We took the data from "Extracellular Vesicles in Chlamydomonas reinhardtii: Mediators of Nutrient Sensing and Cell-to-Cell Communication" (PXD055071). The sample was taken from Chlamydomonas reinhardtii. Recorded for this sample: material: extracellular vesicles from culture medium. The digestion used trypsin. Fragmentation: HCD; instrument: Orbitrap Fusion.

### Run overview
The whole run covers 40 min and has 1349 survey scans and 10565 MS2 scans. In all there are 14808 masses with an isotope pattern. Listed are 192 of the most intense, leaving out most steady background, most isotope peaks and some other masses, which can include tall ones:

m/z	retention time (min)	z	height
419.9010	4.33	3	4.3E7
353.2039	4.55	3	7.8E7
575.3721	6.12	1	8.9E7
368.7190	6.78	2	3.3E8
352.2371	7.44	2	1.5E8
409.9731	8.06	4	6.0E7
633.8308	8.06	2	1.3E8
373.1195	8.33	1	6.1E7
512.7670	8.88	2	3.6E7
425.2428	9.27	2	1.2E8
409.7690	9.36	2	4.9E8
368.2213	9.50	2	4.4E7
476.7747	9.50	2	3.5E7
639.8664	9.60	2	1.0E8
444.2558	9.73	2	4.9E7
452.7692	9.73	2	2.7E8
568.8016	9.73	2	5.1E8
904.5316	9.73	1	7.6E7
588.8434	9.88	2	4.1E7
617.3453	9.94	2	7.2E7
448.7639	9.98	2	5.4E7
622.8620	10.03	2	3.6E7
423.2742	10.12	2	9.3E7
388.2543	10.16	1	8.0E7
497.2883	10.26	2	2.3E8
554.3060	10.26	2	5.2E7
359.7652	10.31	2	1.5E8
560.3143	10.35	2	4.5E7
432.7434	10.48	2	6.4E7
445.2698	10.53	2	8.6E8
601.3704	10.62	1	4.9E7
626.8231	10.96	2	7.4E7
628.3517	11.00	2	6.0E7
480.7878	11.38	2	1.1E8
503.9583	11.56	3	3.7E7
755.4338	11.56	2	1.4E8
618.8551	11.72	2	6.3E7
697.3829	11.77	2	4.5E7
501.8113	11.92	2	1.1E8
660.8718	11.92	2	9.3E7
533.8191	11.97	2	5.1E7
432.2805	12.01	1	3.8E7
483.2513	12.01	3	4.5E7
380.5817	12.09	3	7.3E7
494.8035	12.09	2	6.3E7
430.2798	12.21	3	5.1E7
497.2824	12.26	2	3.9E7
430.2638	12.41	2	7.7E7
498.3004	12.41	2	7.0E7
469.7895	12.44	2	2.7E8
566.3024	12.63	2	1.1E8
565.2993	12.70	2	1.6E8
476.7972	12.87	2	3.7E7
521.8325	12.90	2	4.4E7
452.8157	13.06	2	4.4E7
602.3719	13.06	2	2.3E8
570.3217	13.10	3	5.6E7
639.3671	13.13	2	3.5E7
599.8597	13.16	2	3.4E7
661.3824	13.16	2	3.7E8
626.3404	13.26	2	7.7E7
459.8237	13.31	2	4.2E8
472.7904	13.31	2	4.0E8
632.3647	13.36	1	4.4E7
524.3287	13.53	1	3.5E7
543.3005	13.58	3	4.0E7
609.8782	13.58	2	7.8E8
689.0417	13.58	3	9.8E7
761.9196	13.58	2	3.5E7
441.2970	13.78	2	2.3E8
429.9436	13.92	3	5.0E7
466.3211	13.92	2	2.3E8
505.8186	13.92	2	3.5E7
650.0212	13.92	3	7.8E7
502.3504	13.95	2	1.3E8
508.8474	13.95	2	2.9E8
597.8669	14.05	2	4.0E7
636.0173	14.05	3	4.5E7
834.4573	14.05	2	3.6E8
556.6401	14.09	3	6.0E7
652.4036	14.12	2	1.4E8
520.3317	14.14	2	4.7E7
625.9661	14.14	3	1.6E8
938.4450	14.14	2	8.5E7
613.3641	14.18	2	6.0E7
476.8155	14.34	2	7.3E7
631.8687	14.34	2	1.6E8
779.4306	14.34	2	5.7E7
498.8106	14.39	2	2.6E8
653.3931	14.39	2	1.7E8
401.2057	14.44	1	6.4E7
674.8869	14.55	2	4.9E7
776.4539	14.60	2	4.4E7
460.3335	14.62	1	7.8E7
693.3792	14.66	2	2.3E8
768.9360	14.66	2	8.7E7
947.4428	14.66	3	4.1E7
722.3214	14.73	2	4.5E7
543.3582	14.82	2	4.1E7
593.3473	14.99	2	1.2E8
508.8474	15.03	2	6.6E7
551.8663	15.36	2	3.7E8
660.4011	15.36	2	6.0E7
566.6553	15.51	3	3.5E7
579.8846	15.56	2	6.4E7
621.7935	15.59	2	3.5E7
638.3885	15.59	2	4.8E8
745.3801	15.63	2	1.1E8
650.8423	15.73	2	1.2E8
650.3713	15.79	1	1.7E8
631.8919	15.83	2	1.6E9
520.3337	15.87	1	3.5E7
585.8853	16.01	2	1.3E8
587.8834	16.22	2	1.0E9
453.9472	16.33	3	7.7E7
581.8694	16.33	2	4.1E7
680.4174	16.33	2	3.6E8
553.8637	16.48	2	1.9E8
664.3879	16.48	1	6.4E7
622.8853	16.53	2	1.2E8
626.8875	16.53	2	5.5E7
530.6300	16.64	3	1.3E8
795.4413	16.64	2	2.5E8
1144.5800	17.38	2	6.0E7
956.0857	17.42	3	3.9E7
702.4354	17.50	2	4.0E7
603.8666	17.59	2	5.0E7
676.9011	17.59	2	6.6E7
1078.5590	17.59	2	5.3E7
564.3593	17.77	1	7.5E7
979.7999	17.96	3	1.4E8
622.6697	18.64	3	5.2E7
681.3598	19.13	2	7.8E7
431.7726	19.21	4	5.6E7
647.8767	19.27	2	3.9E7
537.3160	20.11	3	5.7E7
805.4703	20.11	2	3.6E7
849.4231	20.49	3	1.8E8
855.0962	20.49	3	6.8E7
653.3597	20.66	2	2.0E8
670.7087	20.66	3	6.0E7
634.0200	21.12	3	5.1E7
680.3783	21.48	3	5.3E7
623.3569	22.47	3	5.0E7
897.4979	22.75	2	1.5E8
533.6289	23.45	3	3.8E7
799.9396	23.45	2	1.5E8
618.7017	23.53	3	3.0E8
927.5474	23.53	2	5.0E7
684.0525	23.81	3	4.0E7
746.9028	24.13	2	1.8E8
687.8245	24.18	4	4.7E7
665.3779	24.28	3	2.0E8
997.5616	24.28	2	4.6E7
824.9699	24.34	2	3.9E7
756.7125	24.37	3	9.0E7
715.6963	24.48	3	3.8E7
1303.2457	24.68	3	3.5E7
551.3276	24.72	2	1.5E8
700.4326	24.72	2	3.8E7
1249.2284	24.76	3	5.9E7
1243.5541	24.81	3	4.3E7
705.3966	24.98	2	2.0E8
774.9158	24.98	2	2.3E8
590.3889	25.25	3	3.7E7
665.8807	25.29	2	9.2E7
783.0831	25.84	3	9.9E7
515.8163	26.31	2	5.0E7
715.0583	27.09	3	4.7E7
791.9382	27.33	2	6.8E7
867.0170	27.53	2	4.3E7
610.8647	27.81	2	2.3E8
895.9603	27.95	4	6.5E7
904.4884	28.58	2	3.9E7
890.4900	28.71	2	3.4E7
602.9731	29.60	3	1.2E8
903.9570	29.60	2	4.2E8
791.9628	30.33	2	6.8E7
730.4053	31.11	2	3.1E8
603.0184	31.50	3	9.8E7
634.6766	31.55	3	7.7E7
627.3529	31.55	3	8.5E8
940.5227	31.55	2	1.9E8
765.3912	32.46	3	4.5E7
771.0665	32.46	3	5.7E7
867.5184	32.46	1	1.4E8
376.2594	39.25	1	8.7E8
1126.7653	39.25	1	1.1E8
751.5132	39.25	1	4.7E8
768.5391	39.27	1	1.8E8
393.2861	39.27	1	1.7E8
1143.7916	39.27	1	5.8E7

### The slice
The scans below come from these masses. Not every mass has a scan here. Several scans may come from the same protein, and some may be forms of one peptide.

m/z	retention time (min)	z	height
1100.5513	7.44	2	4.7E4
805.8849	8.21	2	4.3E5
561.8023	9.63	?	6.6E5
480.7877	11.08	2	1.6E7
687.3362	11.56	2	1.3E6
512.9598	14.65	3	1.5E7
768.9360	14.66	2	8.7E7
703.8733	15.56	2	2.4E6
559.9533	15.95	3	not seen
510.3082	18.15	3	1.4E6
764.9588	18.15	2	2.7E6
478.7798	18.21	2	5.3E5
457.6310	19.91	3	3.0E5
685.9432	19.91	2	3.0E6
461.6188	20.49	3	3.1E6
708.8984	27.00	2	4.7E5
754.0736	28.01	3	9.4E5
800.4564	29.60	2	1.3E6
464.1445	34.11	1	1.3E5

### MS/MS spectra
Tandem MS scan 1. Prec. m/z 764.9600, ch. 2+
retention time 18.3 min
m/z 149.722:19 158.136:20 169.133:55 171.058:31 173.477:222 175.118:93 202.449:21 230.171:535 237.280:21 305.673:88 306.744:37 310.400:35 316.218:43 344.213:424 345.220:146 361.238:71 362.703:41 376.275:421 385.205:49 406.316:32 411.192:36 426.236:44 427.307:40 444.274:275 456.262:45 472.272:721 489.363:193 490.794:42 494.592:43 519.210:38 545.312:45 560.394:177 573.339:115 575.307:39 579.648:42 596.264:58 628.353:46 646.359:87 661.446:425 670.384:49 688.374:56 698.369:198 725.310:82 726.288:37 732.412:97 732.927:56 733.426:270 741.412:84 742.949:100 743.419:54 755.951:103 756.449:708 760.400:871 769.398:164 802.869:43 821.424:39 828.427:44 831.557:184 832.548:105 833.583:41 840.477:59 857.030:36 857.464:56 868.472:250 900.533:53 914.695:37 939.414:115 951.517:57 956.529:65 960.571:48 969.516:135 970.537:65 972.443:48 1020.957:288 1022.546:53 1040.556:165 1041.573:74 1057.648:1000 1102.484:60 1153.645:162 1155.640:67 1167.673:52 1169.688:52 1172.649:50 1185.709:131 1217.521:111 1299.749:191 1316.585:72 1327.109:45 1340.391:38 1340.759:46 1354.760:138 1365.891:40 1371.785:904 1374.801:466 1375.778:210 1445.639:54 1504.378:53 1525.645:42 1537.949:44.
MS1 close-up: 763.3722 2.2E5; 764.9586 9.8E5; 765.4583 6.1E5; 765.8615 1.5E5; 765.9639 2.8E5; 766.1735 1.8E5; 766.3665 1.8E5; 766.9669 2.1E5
Explained peaks:
* 230.171 = intact tag
* 316.218 = a1
* 344.213 = b1
* 376.275 = y1
* 444.274 = a2
* 472.272 = b2
* 489.363 = y2
* 560.394 = y3
* 661.446 = y4
* 698.369 = b4
* 741.412 = a5
* 755.951 = parent-H2O 2+
* 756.449 = parent-NH3 2+
* 769.398 = b5
* 831.557 = y6
* 840.477 = a6
* 868.472 = b6
* 951.517 = b7-H2O
* 969.516 = b7
* 1022.546 = b8-H2O
* 1040.556 = b8
* 1057.648 = y8
* 1153.645 = b9
* 1185.709 = y9
Possible sequences:
1. (tmt)-NQPEAVTALK(tmt) (confidence 98%)

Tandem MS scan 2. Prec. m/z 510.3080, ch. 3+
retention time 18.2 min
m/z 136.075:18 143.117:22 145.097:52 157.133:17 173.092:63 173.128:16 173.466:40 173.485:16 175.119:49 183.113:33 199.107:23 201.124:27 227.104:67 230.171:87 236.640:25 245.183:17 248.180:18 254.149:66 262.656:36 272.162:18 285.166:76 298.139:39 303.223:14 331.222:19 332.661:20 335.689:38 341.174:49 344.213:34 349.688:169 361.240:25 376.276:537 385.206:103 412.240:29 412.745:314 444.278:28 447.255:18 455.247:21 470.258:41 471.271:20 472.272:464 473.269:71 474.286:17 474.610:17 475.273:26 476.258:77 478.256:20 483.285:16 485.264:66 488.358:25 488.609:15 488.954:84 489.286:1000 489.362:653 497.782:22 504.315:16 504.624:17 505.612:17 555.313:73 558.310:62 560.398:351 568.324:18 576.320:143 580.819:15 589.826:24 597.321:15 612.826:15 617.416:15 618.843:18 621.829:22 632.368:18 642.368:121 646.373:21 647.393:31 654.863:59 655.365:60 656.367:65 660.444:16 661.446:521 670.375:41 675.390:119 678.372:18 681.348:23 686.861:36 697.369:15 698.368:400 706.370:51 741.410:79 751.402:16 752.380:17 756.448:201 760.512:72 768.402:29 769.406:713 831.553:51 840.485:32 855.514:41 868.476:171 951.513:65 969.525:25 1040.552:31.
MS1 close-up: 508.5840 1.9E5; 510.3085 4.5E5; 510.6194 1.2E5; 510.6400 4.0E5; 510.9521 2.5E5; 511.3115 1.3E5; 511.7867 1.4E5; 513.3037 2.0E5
Same neutral mass as scan 1, at another charge and at about the same time. The peaks in common include that scan's b6, b7, b8, y1, y2, y3, y4 and y6.
Explained peaks:
* 145.097 = int(TA-CO)
* 173.092 = int(TA)
* 173.128 = int(VT-CO)
* 183.113 = int(VT-H2O)
* 199.107 = int(PE-CO)
* 201.124 = int(VT)
* 227.104 = int(PE)
* 230.171 = intact tag
* 245.183 = y2 2+
* 254.149 = int(AVT-H2O)
* 272.162 = int(AVT)
* 298.139 = int(PEA)
* 331.222 = y4 2+
* 344.213 = b1
* 376.276 = y1
* 444.278 = a2
* 455.247 = b2-NH3
* 472.272 = b2
* 489.362 = y2
* 560.398 = y3
* 661.446 = y4
* 670.375 = a4
* 681.348 = b4-NH3
* 698.368 = b4
* 741.410 = a5
* 751.402 = b5-H2O
* 752.380 = b5-NH3
* 760.512 = y5
* 769.406 = b5
* 831.553 = y6
* 840.485 = a6
* 868.476 = b6
* 951.513 = b7-H2O
* 969.525 = b7
* 1040.552 = b8
Possible sequences:
1. (tmt)-NQPEAVTALK(tmt) (confidence 99%)

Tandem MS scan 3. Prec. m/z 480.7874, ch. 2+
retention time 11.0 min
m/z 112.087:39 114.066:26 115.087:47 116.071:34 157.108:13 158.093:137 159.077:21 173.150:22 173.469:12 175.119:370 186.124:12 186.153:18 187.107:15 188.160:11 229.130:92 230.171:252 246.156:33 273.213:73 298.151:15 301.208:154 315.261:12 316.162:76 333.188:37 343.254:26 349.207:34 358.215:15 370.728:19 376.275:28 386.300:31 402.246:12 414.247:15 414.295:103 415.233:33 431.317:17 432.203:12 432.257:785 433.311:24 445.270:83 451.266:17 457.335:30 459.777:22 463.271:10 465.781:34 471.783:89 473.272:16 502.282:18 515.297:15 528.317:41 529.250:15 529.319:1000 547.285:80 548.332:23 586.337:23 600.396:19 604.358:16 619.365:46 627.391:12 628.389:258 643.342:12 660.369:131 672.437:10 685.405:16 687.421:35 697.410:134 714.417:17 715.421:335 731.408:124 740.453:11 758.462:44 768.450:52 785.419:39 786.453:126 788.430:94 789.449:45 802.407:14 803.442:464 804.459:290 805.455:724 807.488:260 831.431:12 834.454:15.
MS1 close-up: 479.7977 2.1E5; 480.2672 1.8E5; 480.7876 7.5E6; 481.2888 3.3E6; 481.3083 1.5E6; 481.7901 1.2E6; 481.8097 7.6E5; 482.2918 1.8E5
Explained peaks:
* 112.087 = Imm-R-NH3
* 157.108 = y1-H2O
* 158.093 = y1-NH3
* 159.077 = int(SA)
* 175.119 = y1
* 187.107 = int(VS)
* 229.130 = y2-NH3
* 230.171 = intact tag
* 246.156 = y2
* 273.213 = a1
* 301.208 = b1
* 316.162 = y3-NH3
* 333.188 = y3
* 386.300 = a2
* 414.247 = y4-H2O
* 414.295 = b2
* 415.233 = y4-NH3
* 432.257 = y4
* 471.783 = parent-H2O 2+
* 529.319 = b3
* 547.285 = y5
* 600.396 = a4
* 628.389 = b4
* 643.342 = y6-NH3
* 660.369 = y6
* 687.421 = a5
* 697.410 = b5-H2O
* 715.421 = b5
* 758.462 = a6
* 768.450 = b6-H2O
* 786.453 = b6
Possible sequences:
1. (tmt)-AIDVSAR (confidence 50%)
2. (tmt)-ALDVSAR (confidence 50%)

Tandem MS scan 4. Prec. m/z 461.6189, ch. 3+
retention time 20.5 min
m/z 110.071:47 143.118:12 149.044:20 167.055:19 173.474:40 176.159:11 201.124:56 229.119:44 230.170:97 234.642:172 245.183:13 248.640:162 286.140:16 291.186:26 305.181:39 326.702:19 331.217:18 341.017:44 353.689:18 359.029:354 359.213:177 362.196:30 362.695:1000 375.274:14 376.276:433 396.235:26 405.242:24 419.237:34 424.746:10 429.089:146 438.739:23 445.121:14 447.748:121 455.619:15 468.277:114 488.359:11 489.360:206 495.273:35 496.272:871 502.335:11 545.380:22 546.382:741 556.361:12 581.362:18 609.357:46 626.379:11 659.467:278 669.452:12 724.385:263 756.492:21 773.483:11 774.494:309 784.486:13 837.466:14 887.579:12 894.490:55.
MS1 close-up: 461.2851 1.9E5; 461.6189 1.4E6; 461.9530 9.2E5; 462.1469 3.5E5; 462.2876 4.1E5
Explained peaks:
* 110.071 = Imm-H
* 201.124 = int(ID-CO)
* 229.119 = int(ID)
* 230.170 = intact tag
* 245.183 = y2 2+
* 248.640 = b2 2+
* 286.140 = int(DLG)
* 305.181 = b3 2+
* 331.217 = a1
* 353.689 = b4-H2O 2+
* 359.213 = b1
* 362.695 = b4 2+
* 376.276 = y1
* 419.237 = b5 2+
* 438.739 = b6-H2O 2+
* 447.748 = b6 2+
* 455.619 = parent-H2O 3+
* 468.277 = a2
* 489.360 = y2
* 496.272 = b2
* 546.382 = y3
* 581.362 = a3
* 609.357 = b3
* 659.467 = y4
* 724.385 = b4
* 774.494 = y5
* 837.466 = b5
* 887.579 = y6
* 894.490 = b6
Possible sequences:
1. (tmt)-EHIDLGLK(tmt) (confidence 99%)

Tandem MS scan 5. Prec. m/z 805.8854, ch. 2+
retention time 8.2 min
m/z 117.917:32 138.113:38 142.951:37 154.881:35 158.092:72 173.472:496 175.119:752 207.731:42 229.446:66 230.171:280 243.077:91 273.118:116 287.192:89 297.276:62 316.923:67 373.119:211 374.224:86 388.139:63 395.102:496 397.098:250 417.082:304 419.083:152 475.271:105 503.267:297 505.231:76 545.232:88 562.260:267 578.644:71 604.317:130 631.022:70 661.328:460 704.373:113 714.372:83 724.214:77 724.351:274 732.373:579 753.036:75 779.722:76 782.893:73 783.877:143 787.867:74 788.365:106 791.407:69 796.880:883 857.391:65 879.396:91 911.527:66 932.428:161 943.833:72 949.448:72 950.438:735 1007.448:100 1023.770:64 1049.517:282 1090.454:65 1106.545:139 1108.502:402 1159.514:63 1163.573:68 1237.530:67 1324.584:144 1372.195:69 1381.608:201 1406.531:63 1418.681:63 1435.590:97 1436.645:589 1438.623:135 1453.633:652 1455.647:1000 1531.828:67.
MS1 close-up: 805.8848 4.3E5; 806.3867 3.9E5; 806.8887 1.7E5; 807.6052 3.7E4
Explained peaks:
* 158.092 = y1-NH3
* 175.119 = y1
* 230.171 = intact tag
* 273.118 = y2-NH3
* 287.192 = b1
* 374.224 = b2
* 475.271 = a3
* 503.267 = b3
* 505.231 = y5
* 545.232 = y6-NH3
* 562.260 = y6
* 604.317 = b4
* 661.328 = y7
* 704.373 = a5
* 714.372 = b5-H2O
* 732.373 = b5
* 796.880 = parent-H2O 2+
* 879.396 = y8
* 932.428 = b6-H2O
* 950.438 = b6
* 1007.448 = y9
* 1049.517 = b7
* 1106.545 = b8
* 1108.502 = y10
* 1163.573 = b9
* 1237.530 = y11
* 1324.584 = y12
* 1436.645 = b12
Possible sequences:
1. (tmt)-GSETQW(diox)VGGSADR (confidence 90%)

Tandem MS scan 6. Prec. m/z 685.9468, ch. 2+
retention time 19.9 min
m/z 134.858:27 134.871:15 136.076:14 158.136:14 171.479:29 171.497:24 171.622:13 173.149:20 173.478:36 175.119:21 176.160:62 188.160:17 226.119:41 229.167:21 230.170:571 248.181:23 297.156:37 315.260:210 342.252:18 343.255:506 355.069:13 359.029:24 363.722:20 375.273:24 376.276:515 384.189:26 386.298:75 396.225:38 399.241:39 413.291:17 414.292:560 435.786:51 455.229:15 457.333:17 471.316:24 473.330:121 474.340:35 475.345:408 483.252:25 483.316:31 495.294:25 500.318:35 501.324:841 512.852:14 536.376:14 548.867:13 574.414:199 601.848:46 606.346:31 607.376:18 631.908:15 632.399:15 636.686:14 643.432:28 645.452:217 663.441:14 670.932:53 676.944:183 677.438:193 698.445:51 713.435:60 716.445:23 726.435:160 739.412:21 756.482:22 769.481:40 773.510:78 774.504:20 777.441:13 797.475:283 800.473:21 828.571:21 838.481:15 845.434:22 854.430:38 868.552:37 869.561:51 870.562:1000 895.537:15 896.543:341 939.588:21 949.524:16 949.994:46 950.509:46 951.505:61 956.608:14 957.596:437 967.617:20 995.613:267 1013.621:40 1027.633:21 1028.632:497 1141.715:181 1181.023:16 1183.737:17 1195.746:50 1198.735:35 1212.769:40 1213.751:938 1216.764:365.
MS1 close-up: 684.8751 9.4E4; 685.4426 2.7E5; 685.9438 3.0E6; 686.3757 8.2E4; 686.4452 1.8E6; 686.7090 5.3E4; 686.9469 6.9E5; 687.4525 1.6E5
Explained peaks:
* 226.119 = int(PQ)
* 230.170 = intact tag
* 297.156 = int(PQA)
* 315.260 = a1
* 343.255 = b1
* 376.276 = y1
* 384.189 = int(ASPQ)
* 386.298 = a2
* 396.225 = int(PQAV)
* 414.292 = b2
* 435.786 = y6 2+
* 457.333 = y2-H2O
* 473.330 = a3
* 475.345 = y2
* 483.316 = b3-H2O
* 495.294 = int(PQAVV)
* 501.324 = b3
* 574.414 = y3
* 645.452 = y4
* 676.944 = parent-H2O 2+
* 698.445 = a5
* 726.435 = b5
* 756.482 = y5-NH3
* 769.481 = a6
* 773.510 = y5
* 797.475 = b6
* 868.552 = a7
* 870.562 = y6
* 896.543 = b7
* 939.588 = y7-H2O
* 957.596 = y7
* 967.617 = a8
* 995.613 = b8
* 1028.632 = y8
Possible sequences:
1. (tmt)-LASPQAVVK(tmt) (confidence 90%)

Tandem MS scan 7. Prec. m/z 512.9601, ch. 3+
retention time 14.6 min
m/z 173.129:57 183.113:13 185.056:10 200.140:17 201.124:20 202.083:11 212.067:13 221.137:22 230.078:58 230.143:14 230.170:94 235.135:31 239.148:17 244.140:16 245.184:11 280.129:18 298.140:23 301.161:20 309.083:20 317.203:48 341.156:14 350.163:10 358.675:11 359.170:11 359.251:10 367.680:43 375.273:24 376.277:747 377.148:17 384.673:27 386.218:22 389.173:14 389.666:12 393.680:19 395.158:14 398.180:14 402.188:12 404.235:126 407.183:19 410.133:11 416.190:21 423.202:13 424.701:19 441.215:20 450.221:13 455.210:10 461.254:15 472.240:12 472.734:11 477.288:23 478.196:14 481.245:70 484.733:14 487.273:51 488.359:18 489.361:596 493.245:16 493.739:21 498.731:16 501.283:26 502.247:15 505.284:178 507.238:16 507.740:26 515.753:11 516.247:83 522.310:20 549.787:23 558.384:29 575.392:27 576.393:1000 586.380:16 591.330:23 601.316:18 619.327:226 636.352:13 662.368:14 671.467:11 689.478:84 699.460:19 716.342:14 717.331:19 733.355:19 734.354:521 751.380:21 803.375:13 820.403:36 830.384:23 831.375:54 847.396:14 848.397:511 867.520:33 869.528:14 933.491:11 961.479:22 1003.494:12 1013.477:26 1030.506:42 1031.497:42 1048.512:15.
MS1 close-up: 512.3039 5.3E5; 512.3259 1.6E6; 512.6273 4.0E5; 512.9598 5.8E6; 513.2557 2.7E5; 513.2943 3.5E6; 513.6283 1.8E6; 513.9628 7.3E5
Explained peaks:
* 173.129 = int(LS-CO)
* 183.113 = int(LS-H2O)
* 201.124 = int(LS)
* 202.083 = int(ND-CO)
* 230.078 = int(ND)
* 230.170 = intact tag
* 245.184 = y2 2+
* 317.203 = b1
* 359.251 = y1-NH3
* 376.277 = y1
* 404.235 = b2
* 477.288 = a3
* 487.273 = b3-H2O
* 489.361 = y2
* 505.284 = b3
* 558.384 = y3-H2O
* 576.393 = y3
* 591.330 = a4
* 601.316 = b4-H2O
* 619.327 = b4
* 671.467 = y4-H2O
* 689.478 = y4
* 716.342 = b5-H2O
* 717.331 = b5-NH3
* 734.354 = b5
* 820.403 = a6
* 830.384 = b6-H2O
* 831.375 = b6-NH3
* 848.397 = b6
* 933.491 = a7
* 961.479 = b7
* 1030.506 = b8-H2O
* 1048.512 = b8
Possible sequences:
1. (tmt)-SSTNDNLSIK(tmt) (confidence 99%)

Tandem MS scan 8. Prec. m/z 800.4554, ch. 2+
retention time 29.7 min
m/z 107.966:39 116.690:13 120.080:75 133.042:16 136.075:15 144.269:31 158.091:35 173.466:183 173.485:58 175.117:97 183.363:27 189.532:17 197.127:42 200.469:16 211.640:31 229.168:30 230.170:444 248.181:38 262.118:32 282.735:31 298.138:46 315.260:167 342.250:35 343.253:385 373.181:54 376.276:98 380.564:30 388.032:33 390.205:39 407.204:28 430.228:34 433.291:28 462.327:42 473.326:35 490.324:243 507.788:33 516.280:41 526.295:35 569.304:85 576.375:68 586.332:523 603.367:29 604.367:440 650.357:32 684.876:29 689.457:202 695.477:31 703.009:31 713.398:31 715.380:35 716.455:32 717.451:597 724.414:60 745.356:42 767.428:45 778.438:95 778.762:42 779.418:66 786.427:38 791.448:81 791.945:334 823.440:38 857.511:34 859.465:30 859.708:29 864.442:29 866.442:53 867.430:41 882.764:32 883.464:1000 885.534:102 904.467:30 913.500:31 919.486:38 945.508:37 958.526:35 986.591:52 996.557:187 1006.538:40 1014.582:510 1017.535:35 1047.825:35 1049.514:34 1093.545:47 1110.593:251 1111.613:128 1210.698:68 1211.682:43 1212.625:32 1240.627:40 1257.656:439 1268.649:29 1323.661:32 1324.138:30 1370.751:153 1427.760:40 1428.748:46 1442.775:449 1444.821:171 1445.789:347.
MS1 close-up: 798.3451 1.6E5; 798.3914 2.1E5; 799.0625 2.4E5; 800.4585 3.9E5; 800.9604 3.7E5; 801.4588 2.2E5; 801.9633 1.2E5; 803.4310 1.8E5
Explained peaks:
* 120.080 = Imm-F
* 158.091 = y1-NH3
* 175.117 = y1
* 197.127 = int(PV)
* 230.170 = intact tag
* 262.118 = int(FN)
* 298.138 = int(PAE)
* 315.260 = a1
* 343.253 = b1
* 373.181 = y4-NH3
* 390.205 = y4
* 462.327 = a2
* 490.324 = b2
* 569.304 = y6-NH3
* 576.375 = a3
* 586.332 = y6
* 604.367 = b3
* 689.457 = a4
* 715.380 = y7
* 717.451 = b4
* 791.448 = parent-H2O 2+
* 791.945 = parent-NH3 2+
* 866.442 = y9-NH3
* 883.464 = y9
* 885.534 = b6
* 986.591 = a7
* 996.557 = y10
* 1014.582 = b7
* 1093.545 = y11-NH3
* 1110.593 = y11
* 1210.698 = b9
* 1240.627 = y12-NH3
* 1257.656 = y12
Possible sequences:
1. (tmt)-LFNLPAEPVTGGR (confidence 99%)

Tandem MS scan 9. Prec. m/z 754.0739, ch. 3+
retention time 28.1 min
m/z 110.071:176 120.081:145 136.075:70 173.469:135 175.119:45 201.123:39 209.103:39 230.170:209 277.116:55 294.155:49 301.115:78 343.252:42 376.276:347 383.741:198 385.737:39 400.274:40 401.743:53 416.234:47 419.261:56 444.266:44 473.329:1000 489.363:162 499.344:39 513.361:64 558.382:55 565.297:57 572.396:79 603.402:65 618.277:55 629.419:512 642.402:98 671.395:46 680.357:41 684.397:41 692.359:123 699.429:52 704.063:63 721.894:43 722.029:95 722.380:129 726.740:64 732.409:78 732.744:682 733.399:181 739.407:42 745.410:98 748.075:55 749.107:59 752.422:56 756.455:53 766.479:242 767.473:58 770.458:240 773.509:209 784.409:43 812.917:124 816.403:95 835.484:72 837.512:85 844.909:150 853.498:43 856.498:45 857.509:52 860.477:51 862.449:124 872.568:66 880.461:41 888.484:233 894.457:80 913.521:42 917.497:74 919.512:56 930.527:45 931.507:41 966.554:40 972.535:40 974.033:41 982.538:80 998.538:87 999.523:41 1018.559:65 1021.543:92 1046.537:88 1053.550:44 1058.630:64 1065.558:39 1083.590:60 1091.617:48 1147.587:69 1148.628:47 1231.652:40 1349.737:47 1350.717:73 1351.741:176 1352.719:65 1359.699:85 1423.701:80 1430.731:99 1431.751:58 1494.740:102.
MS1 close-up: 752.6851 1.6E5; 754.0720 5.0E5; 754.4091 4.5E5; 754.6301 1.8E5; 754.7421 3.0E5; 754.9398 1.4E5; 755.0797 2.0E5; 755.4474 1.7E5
Explained peaks:
* 110.071 = Imm-H
* 120.081 = Imm-F
* 209.103 = int(AH)
* 230.170 = intact tag
* 277.116 = int(FE)
* 294.155 = int(HGV)
* 376.276 = y1
* 383.741 = y5 2+
* 400.274 = b2
* 419.261 = y6 2+
* 473.329 = y2
* 513.361 = b3
* 572.396 = y3
* 629.419 = y4
* 642.402 = b4
* 699.429 = b5
* 732.744 = parent-CH4SO 3+
* 748.075 = parent-H2O 3+
* 766.479 = y5
* 770.458 = b6
* 816.403 = b13 2+
* 837.512 = y6
* 844.909 = b14 2+
* 853.498 = b7-CH4SO
* 894.457 = b15 2+
* 917.497 = b7
* 966.554 = y7
* 982.538 = b8-CH4SO
* 1046.537 = b8
* 1083.590 = b9-CH4SO
* 1147.587 = b9
* 1359.699 = b11-CH4SO
* 1423.701 = b11
* 1430.731 = b12-CH4SO
* 1494.740 = b12
Possible sequences:
1. (tmt)-GLLEGAM(ox)ETFEAHGVPK(tmt) (confidence 99%)

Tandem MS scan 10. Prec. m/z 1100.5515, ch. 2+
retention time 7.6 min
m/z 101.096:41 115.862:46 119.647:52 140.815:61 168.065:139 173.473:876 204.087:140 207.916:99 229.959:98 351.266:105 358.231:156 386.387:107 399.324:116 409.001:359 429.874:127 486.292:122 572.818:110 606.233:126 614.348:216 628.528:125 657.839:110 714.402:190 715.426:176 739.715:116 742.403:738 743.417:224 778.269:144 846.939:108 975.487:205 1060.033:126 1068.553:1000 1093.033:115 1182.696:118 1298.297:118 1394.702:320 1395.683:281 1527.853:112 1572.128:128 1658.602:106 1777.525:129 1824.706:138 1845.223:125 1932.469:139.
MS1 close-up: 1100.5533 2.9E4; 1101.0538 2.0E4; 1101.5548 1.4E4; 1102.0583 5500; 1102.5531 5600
Explained peaks: none
Possible sequences: not identified

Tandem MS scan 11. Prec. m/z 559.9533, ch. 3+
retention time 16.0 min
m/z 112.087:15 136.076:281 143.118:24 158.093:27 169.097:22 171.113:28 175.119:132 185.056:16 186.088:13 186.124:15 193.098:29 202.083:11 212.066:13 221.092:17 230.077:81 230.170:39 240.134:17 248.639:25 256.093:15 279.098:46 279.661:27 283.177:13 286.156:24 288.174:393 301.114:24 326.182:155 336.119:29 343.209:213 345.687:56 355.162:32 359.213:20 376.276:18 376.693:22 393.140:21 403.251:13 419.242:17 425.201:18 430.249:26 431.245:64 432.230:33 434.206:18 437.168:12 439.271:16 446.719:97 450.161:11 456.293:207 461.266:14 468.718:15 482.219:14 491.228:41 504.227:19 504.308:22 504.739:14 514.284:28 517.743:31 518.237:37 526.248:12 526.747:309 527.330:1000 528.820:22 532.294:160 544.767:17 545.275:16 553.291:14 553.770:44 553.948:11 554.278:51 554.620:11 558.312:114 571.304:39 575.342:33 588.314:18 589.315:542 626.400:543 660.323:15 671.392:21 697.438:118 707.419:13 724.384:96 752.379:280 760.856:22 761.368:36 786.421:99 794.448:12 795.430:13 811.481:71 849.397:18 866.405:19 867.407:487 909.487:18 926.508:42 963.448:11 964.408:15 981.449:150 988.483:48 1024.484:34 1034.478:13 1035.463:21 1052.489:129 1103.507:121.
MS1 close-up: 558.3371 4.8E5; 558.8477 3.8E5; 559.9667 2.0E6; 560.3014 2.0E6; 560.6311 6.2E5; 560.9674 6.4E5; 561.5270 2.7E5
Explained peaks:
* 112.087 = Imm-R-NH3
* 158.093 = y1-NH3
* 175.119 = y1
* 230.170 = intact tag
* 279.661 = y4-NH3 2+
* 288.174 = y4 2+
* 345.687 = y5 2+
* 359.213 = b1
* 430.249 = b2
* 446.719 = y7 2+
* 461.266 = y3-NH3
* 504.227 = y8 2+
* 553.948 = parent-H2O 3+
* 554.278 = parent-NH3 3+
* 558.312 = b3
* 575.342 = y4
* 660.323 = y11 2+
* 671.392 = b4
* 786.421 = b5
* 988.483 = b7
* 1103.507 = b8
Possible sequences:
1. (tmt)-EAQLDSDDPFRR (confidence 99%)

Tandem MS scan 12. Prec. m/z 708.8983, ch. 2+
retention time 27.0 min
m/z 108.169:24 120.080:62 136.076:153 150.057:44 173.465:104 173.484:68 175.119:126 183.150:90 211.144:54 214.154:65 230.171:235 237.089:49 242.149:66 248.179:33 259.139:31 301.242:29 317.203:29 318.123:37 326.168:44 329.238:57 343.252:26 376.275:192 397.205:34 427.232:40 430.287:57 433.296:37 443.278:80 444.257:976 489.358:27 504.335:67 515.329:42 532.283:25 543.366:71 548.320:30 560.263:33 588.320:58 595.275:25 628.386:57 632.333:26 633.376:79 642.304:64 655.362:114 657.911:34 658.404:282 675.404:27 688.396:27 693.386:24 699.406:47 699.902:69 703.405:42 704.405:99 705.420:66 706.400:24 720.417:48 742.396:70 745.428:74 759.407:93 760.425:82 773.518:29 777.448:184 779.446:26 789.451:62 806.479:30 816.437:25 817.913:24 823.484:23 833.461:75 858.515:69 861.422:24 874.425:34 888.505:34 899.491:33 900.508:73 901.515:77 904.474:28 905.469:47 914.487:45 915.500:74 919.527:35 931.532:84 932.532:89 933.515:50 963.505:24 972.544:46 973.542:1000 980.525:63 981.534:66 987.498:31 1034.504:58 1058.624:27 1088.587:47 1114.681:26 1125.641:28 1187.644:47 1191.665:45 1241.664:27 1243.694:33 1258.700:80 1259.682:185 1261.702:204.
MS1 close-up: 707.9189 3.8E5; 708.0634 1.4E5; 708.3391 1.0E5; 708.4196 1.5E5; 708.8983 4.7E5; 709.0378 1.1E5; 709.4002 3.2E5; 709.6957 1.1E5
Explained peaks:
* 175.119 = y1
* 230.171 = intact tag
* 259.139 = y2-NH3
* 317.203 = b1
* 427.232 = y4-NH3
* 430.287 = b2
* 444.257 = y4
* 543.366 = b3
* 658.404 = b4
* 699.902 = parent-H2O 2+
* 745.428 = b5
* 759.407 = y7
* 858.515 = b6
* 874.425 = y8
* 973.542 = b7
* 987.498 = y9
Possible sequences:
1. (tmt)-SLLDSLDPATR (confidence 95%)

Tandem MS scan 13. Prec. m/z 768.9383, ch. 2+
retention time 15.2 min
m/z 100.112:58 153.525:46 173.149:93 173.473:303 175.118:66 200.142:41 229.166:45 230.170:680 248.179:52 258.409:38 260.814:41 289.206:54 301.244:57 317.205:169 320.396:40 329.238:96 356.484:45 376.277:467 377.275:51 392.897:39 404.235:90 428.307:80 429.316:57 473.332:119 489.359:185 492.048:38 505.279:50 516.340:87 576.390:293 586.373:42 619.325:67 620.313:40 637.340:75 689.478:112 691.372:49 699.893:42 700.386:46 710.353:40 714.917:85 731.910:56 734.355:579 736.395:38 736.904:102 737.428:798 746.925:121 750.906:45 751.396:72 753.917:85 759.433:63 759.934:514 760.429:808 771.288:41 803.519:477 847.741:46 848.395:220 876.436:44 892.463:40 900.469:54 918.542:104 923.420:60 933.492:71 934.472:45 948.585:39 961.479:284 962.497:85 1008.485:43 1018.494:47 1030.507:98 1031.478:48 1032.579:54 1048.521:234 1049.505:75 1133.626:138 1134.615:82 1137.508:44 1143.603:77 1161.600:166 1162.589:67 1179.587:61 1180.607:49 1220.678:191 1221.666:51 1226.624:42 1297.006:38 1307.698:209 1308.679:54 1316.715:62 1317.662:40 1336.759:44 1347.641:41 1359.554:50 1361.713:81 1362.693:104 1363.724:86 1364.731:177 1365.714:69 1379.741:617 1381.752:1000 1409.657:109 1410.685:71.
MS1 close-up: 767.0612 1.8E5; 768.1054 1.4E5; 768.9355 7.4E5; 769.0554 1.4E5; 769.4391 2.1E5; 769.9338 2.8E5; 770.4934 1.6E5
Same neutral mass as scan 7, at another charge. The peaks in common include scan 7's b5, b6, b7, b8, y1, y2, y3 and y4.
Explained peaks:
* 230.170 = intact tag
* 289.206 = a1
* 317.205 = b1
* 376.277 = y1
* 404.235 = b2
* 489.359 = y2
* 505.279 = b3
* 576.390 = y3
* 619.325 = b4
* 689.478 = y4
* 734.355 = b5
* 759.934 = parent-H2O 2+
* 760.429 = parent-NH3 2+
* 803.519 = y5
* 848.395 = b6
* 918.542 = y6
* 961.479 = b7
* 1030.507 = b8-H2O
* 1031.478 = b8-NH3
* 1032.579 = y7
* 1048.521 = b8
* 1133.626 = y8
* 1143.603 = b9-H2O
* 1161.600 = b9
* 1220.678 = y9
Possible sequences:
1. (tmt)-SSTNDNLSIK(tmt) (confidence 99%)

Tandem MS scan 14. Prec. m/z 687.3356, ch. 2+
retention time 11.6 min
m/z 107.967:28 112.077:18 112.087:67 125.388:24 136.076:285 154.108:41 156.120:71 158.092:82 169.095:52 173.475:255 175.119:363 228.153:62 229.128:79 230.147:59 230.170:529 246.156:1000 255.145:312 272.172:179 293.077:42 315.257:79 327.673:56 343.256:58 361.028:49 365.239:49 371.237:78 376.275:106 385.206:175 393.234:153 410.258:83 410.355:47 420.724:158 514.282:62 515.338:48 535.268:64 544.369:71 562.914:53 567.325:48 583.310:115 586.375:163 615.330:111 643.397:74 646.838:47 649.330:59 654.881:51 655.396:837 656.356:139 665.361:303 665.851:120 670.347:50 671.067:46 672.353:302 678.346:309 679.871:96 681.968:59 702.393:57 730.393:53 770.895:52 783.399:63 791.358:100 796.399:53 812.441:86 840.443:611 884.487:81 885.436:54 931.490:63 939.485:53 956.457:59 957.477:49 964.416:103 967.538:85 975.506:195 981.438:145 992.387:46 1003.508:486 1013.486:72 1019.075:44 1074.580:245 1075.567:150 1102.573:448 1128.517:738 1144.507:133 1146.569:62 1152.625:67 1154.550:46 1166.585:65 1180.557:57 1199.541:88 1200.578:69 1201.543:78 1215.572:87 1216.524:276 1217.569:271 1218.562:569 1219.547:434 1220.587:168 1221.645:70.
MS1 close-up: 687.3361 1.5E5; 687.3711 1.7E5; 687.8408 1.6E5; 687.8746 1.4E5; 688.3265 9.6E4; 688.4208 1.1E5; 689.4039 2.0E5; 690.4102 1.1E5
Explained peaks:
* 112.087 = Imm-R-NH3
* 136.076 = Imm-Y
* 158.092 = y1-NH3
* 175.119 = y1
* 229.128 = y2-NH3
* 230.170 = intact tag
* 246.156 = y2
* 365.239 = a1
* 393.234 = b1
* 583.310 = b2
* 670.347 = b3
* 791.358 = y8
* 885.436 = b5
* 956.457 = b6
* 964.416 = y9-NH3
* 981.438 = y9
* 1013.486 = b7
* 1128.517 = b8
* 1199.541 = b9
Possible sequences:
1. (tmt)-YW(kyn)STNAGDAR (confidence 90%)

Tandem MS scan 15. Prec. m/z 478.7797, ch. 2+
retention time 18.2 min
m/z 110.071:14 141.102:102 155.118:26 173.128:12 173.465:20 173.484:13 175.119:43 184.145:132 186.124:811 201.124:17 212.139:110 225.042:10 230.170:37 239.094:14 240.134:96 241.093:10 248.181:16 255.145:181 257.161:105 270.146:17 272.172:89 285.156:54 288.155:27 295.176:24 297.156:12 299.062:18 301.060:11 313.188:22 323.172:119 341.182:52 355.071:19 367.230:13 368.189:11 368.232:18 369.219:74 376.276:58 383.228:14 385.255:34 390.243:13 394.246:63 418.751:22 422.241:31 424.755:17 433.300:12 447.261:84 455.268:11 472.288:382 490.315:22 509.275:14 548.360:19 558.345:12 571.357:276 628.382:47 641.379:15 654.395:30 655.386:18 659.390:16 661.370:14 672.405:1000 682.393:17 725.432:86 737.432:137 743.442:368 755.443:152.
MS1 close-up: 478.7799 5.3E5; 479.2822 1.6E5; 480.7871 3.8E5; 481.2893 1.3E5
Explained peaks: none
Possible sequences: not identified

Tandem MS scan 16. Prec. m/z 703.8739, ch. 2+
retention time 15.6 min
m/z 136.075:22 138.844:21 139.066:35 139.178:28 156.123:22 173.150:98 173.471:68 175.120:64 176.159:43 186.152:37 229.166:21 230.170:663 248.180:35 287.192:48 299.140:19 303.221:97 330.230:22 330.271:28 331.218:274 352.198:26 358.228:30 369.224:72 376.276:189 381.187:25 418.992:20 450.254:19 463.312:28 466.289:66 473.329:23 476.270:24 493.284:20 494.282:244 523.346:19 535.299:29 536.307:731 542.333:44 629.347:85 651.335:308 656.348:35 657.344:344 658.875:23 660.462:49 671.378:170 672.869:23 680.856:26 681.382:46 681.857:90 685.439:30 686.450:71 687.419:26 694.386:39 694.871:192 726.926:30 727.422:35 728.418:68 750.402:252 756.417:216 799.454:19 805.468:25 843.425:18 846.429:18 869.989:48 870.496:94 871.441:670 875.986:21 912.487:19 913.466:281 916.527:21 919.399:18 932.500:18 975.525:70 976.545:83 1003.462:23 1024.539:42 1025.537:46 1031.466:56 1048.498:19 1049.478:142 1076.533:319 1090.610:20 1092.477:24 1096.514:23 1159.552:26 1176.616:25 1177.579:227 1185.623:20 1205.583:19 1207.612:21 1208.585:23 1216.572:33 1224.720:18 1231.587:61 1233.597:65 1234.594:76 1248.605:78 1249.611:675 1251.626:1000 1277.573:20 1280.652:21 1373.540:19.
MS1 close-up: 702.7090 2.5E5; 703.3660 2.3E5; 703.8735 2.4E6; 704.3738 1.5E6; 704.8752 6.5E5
Explained peaks:
* 136.075 = Imm-Y
* 230.170 = intact tag
* 303.221 = a1
* 331.218 = b1
* 376.276 = y1
* 466.289 = a2
* 476.270 = b2-H2O
* 494.282 = b2
* 536.307 = y2
* 629.347 = a3
* 651.335 = y3
* 657.344 = b3
* 694.871 = parent-H2O 2+
* 728.418 = a4
* 750.402 = y4
* 756.417 = b4
* 871.441 = b5
* 913.466 = y5
* 1031.466 = b6
* 1076.533 = y6
Possible sequences:
1. (tmt)-TYYVDC(cam)K(tmt) (confidence 99%)

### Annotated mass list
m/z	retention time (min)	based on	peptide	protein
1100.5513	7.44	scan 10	unassigned	-
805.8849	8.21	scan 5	(tmt)-GSETQW(diox)VGGSADR	Fungal lipase-type domain-containing protein (A0A2K3DCY5)
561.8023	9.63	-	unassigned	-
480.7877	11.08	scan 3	(tmt)-AIDVSAR (I or L uncertain)	Fungal lipase-type domain-containing protein (A0A2K3DCY5)
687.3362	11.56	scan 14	(tmt)-YW(kyn)STNAGDAR	Fungal lipase-type domain-containing protein (A0A2K3DCY5)
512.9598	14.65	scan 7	(tmt)-SSTNDNLSIK(tmt)	Fungal lipase-type domain-containing protein (A0A2K3DCY5)
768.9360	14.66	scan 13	(tmt)-SSTNDNLSIK(tmt)	Fungal lipase-type domain-containing protein (A0A2K3DCY5)
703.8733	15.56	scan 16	(tmt)-TYYVDC(cam)K(tmt)	Fungal lipase-type domain-containing protein (A0A2K3DCY5)
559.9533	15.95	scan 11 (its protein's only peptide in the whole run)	(tmt)-EAQLDSDDPFRR	RING-type E3 ubiquitin transferase (A0A2K3D8C4) (rests on one peptide)
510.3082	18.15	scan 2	(tmt)-NQPEAVTALK(tmt)	Uncharacterized protein (A0A2K3DJP6)
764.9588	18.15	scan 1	(tmt)-NQPEAVTALK(tmt)	Uncharacterized protein (A0A2K3DJP6)
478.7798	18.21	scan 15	unassigned	-
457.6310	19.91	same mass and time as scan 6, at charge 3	(tmt)-LASPQAVVK(tmt)	Uncharacterized protein (A0A2K3DJP6)
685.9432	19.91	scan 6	(tmt)-LASPQAVVK(tmt)	Uncharacterized protein (A0A2K3DJP6)
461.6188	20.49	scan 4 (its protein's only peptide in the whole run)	(tmt)-EHIDLGLK(tmt)	RPL11 (rests on one peptide)
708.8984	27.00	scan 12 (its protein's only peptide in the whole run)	(tmt)-SLLDSLDPATR	Bms1-type G domain-containing protein (A0A2K3DAU6) (rests on one peptide)
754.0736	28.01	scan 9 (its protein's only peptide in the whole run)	(tmt)-GLLEGAM(ox)ETFEAHGVPK(tmt)	6,7-dimethyl-8-ribityllumazine synthase (A8I8Z1) (rests on one peptide)
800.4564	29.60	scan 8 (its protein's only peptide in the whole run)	(tmt)-LFNLPAEPVTGGR	Ribosome biogenesis regulatory protein (A0A2K3E650) (rests on one peptide)
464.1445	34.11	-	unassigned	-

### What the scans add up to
- Scans 1, 2 and 6: 2 peptides of Uncharacterized protein (CHLRE_07g327900v5, A0A2K3DJP6). These scans cover residues 150-168 of its 497 residues.
- Scans 3, 5, 7, 13, 14 and 16: 5 peptides of Fungal lipase-type domain-containing protein (CHLRE_09g399400v5, A0A2K3DCY5). These scans cover residues 153-159, 214-220, 344-353, 675-684 and 742-754 of its 1195 residues.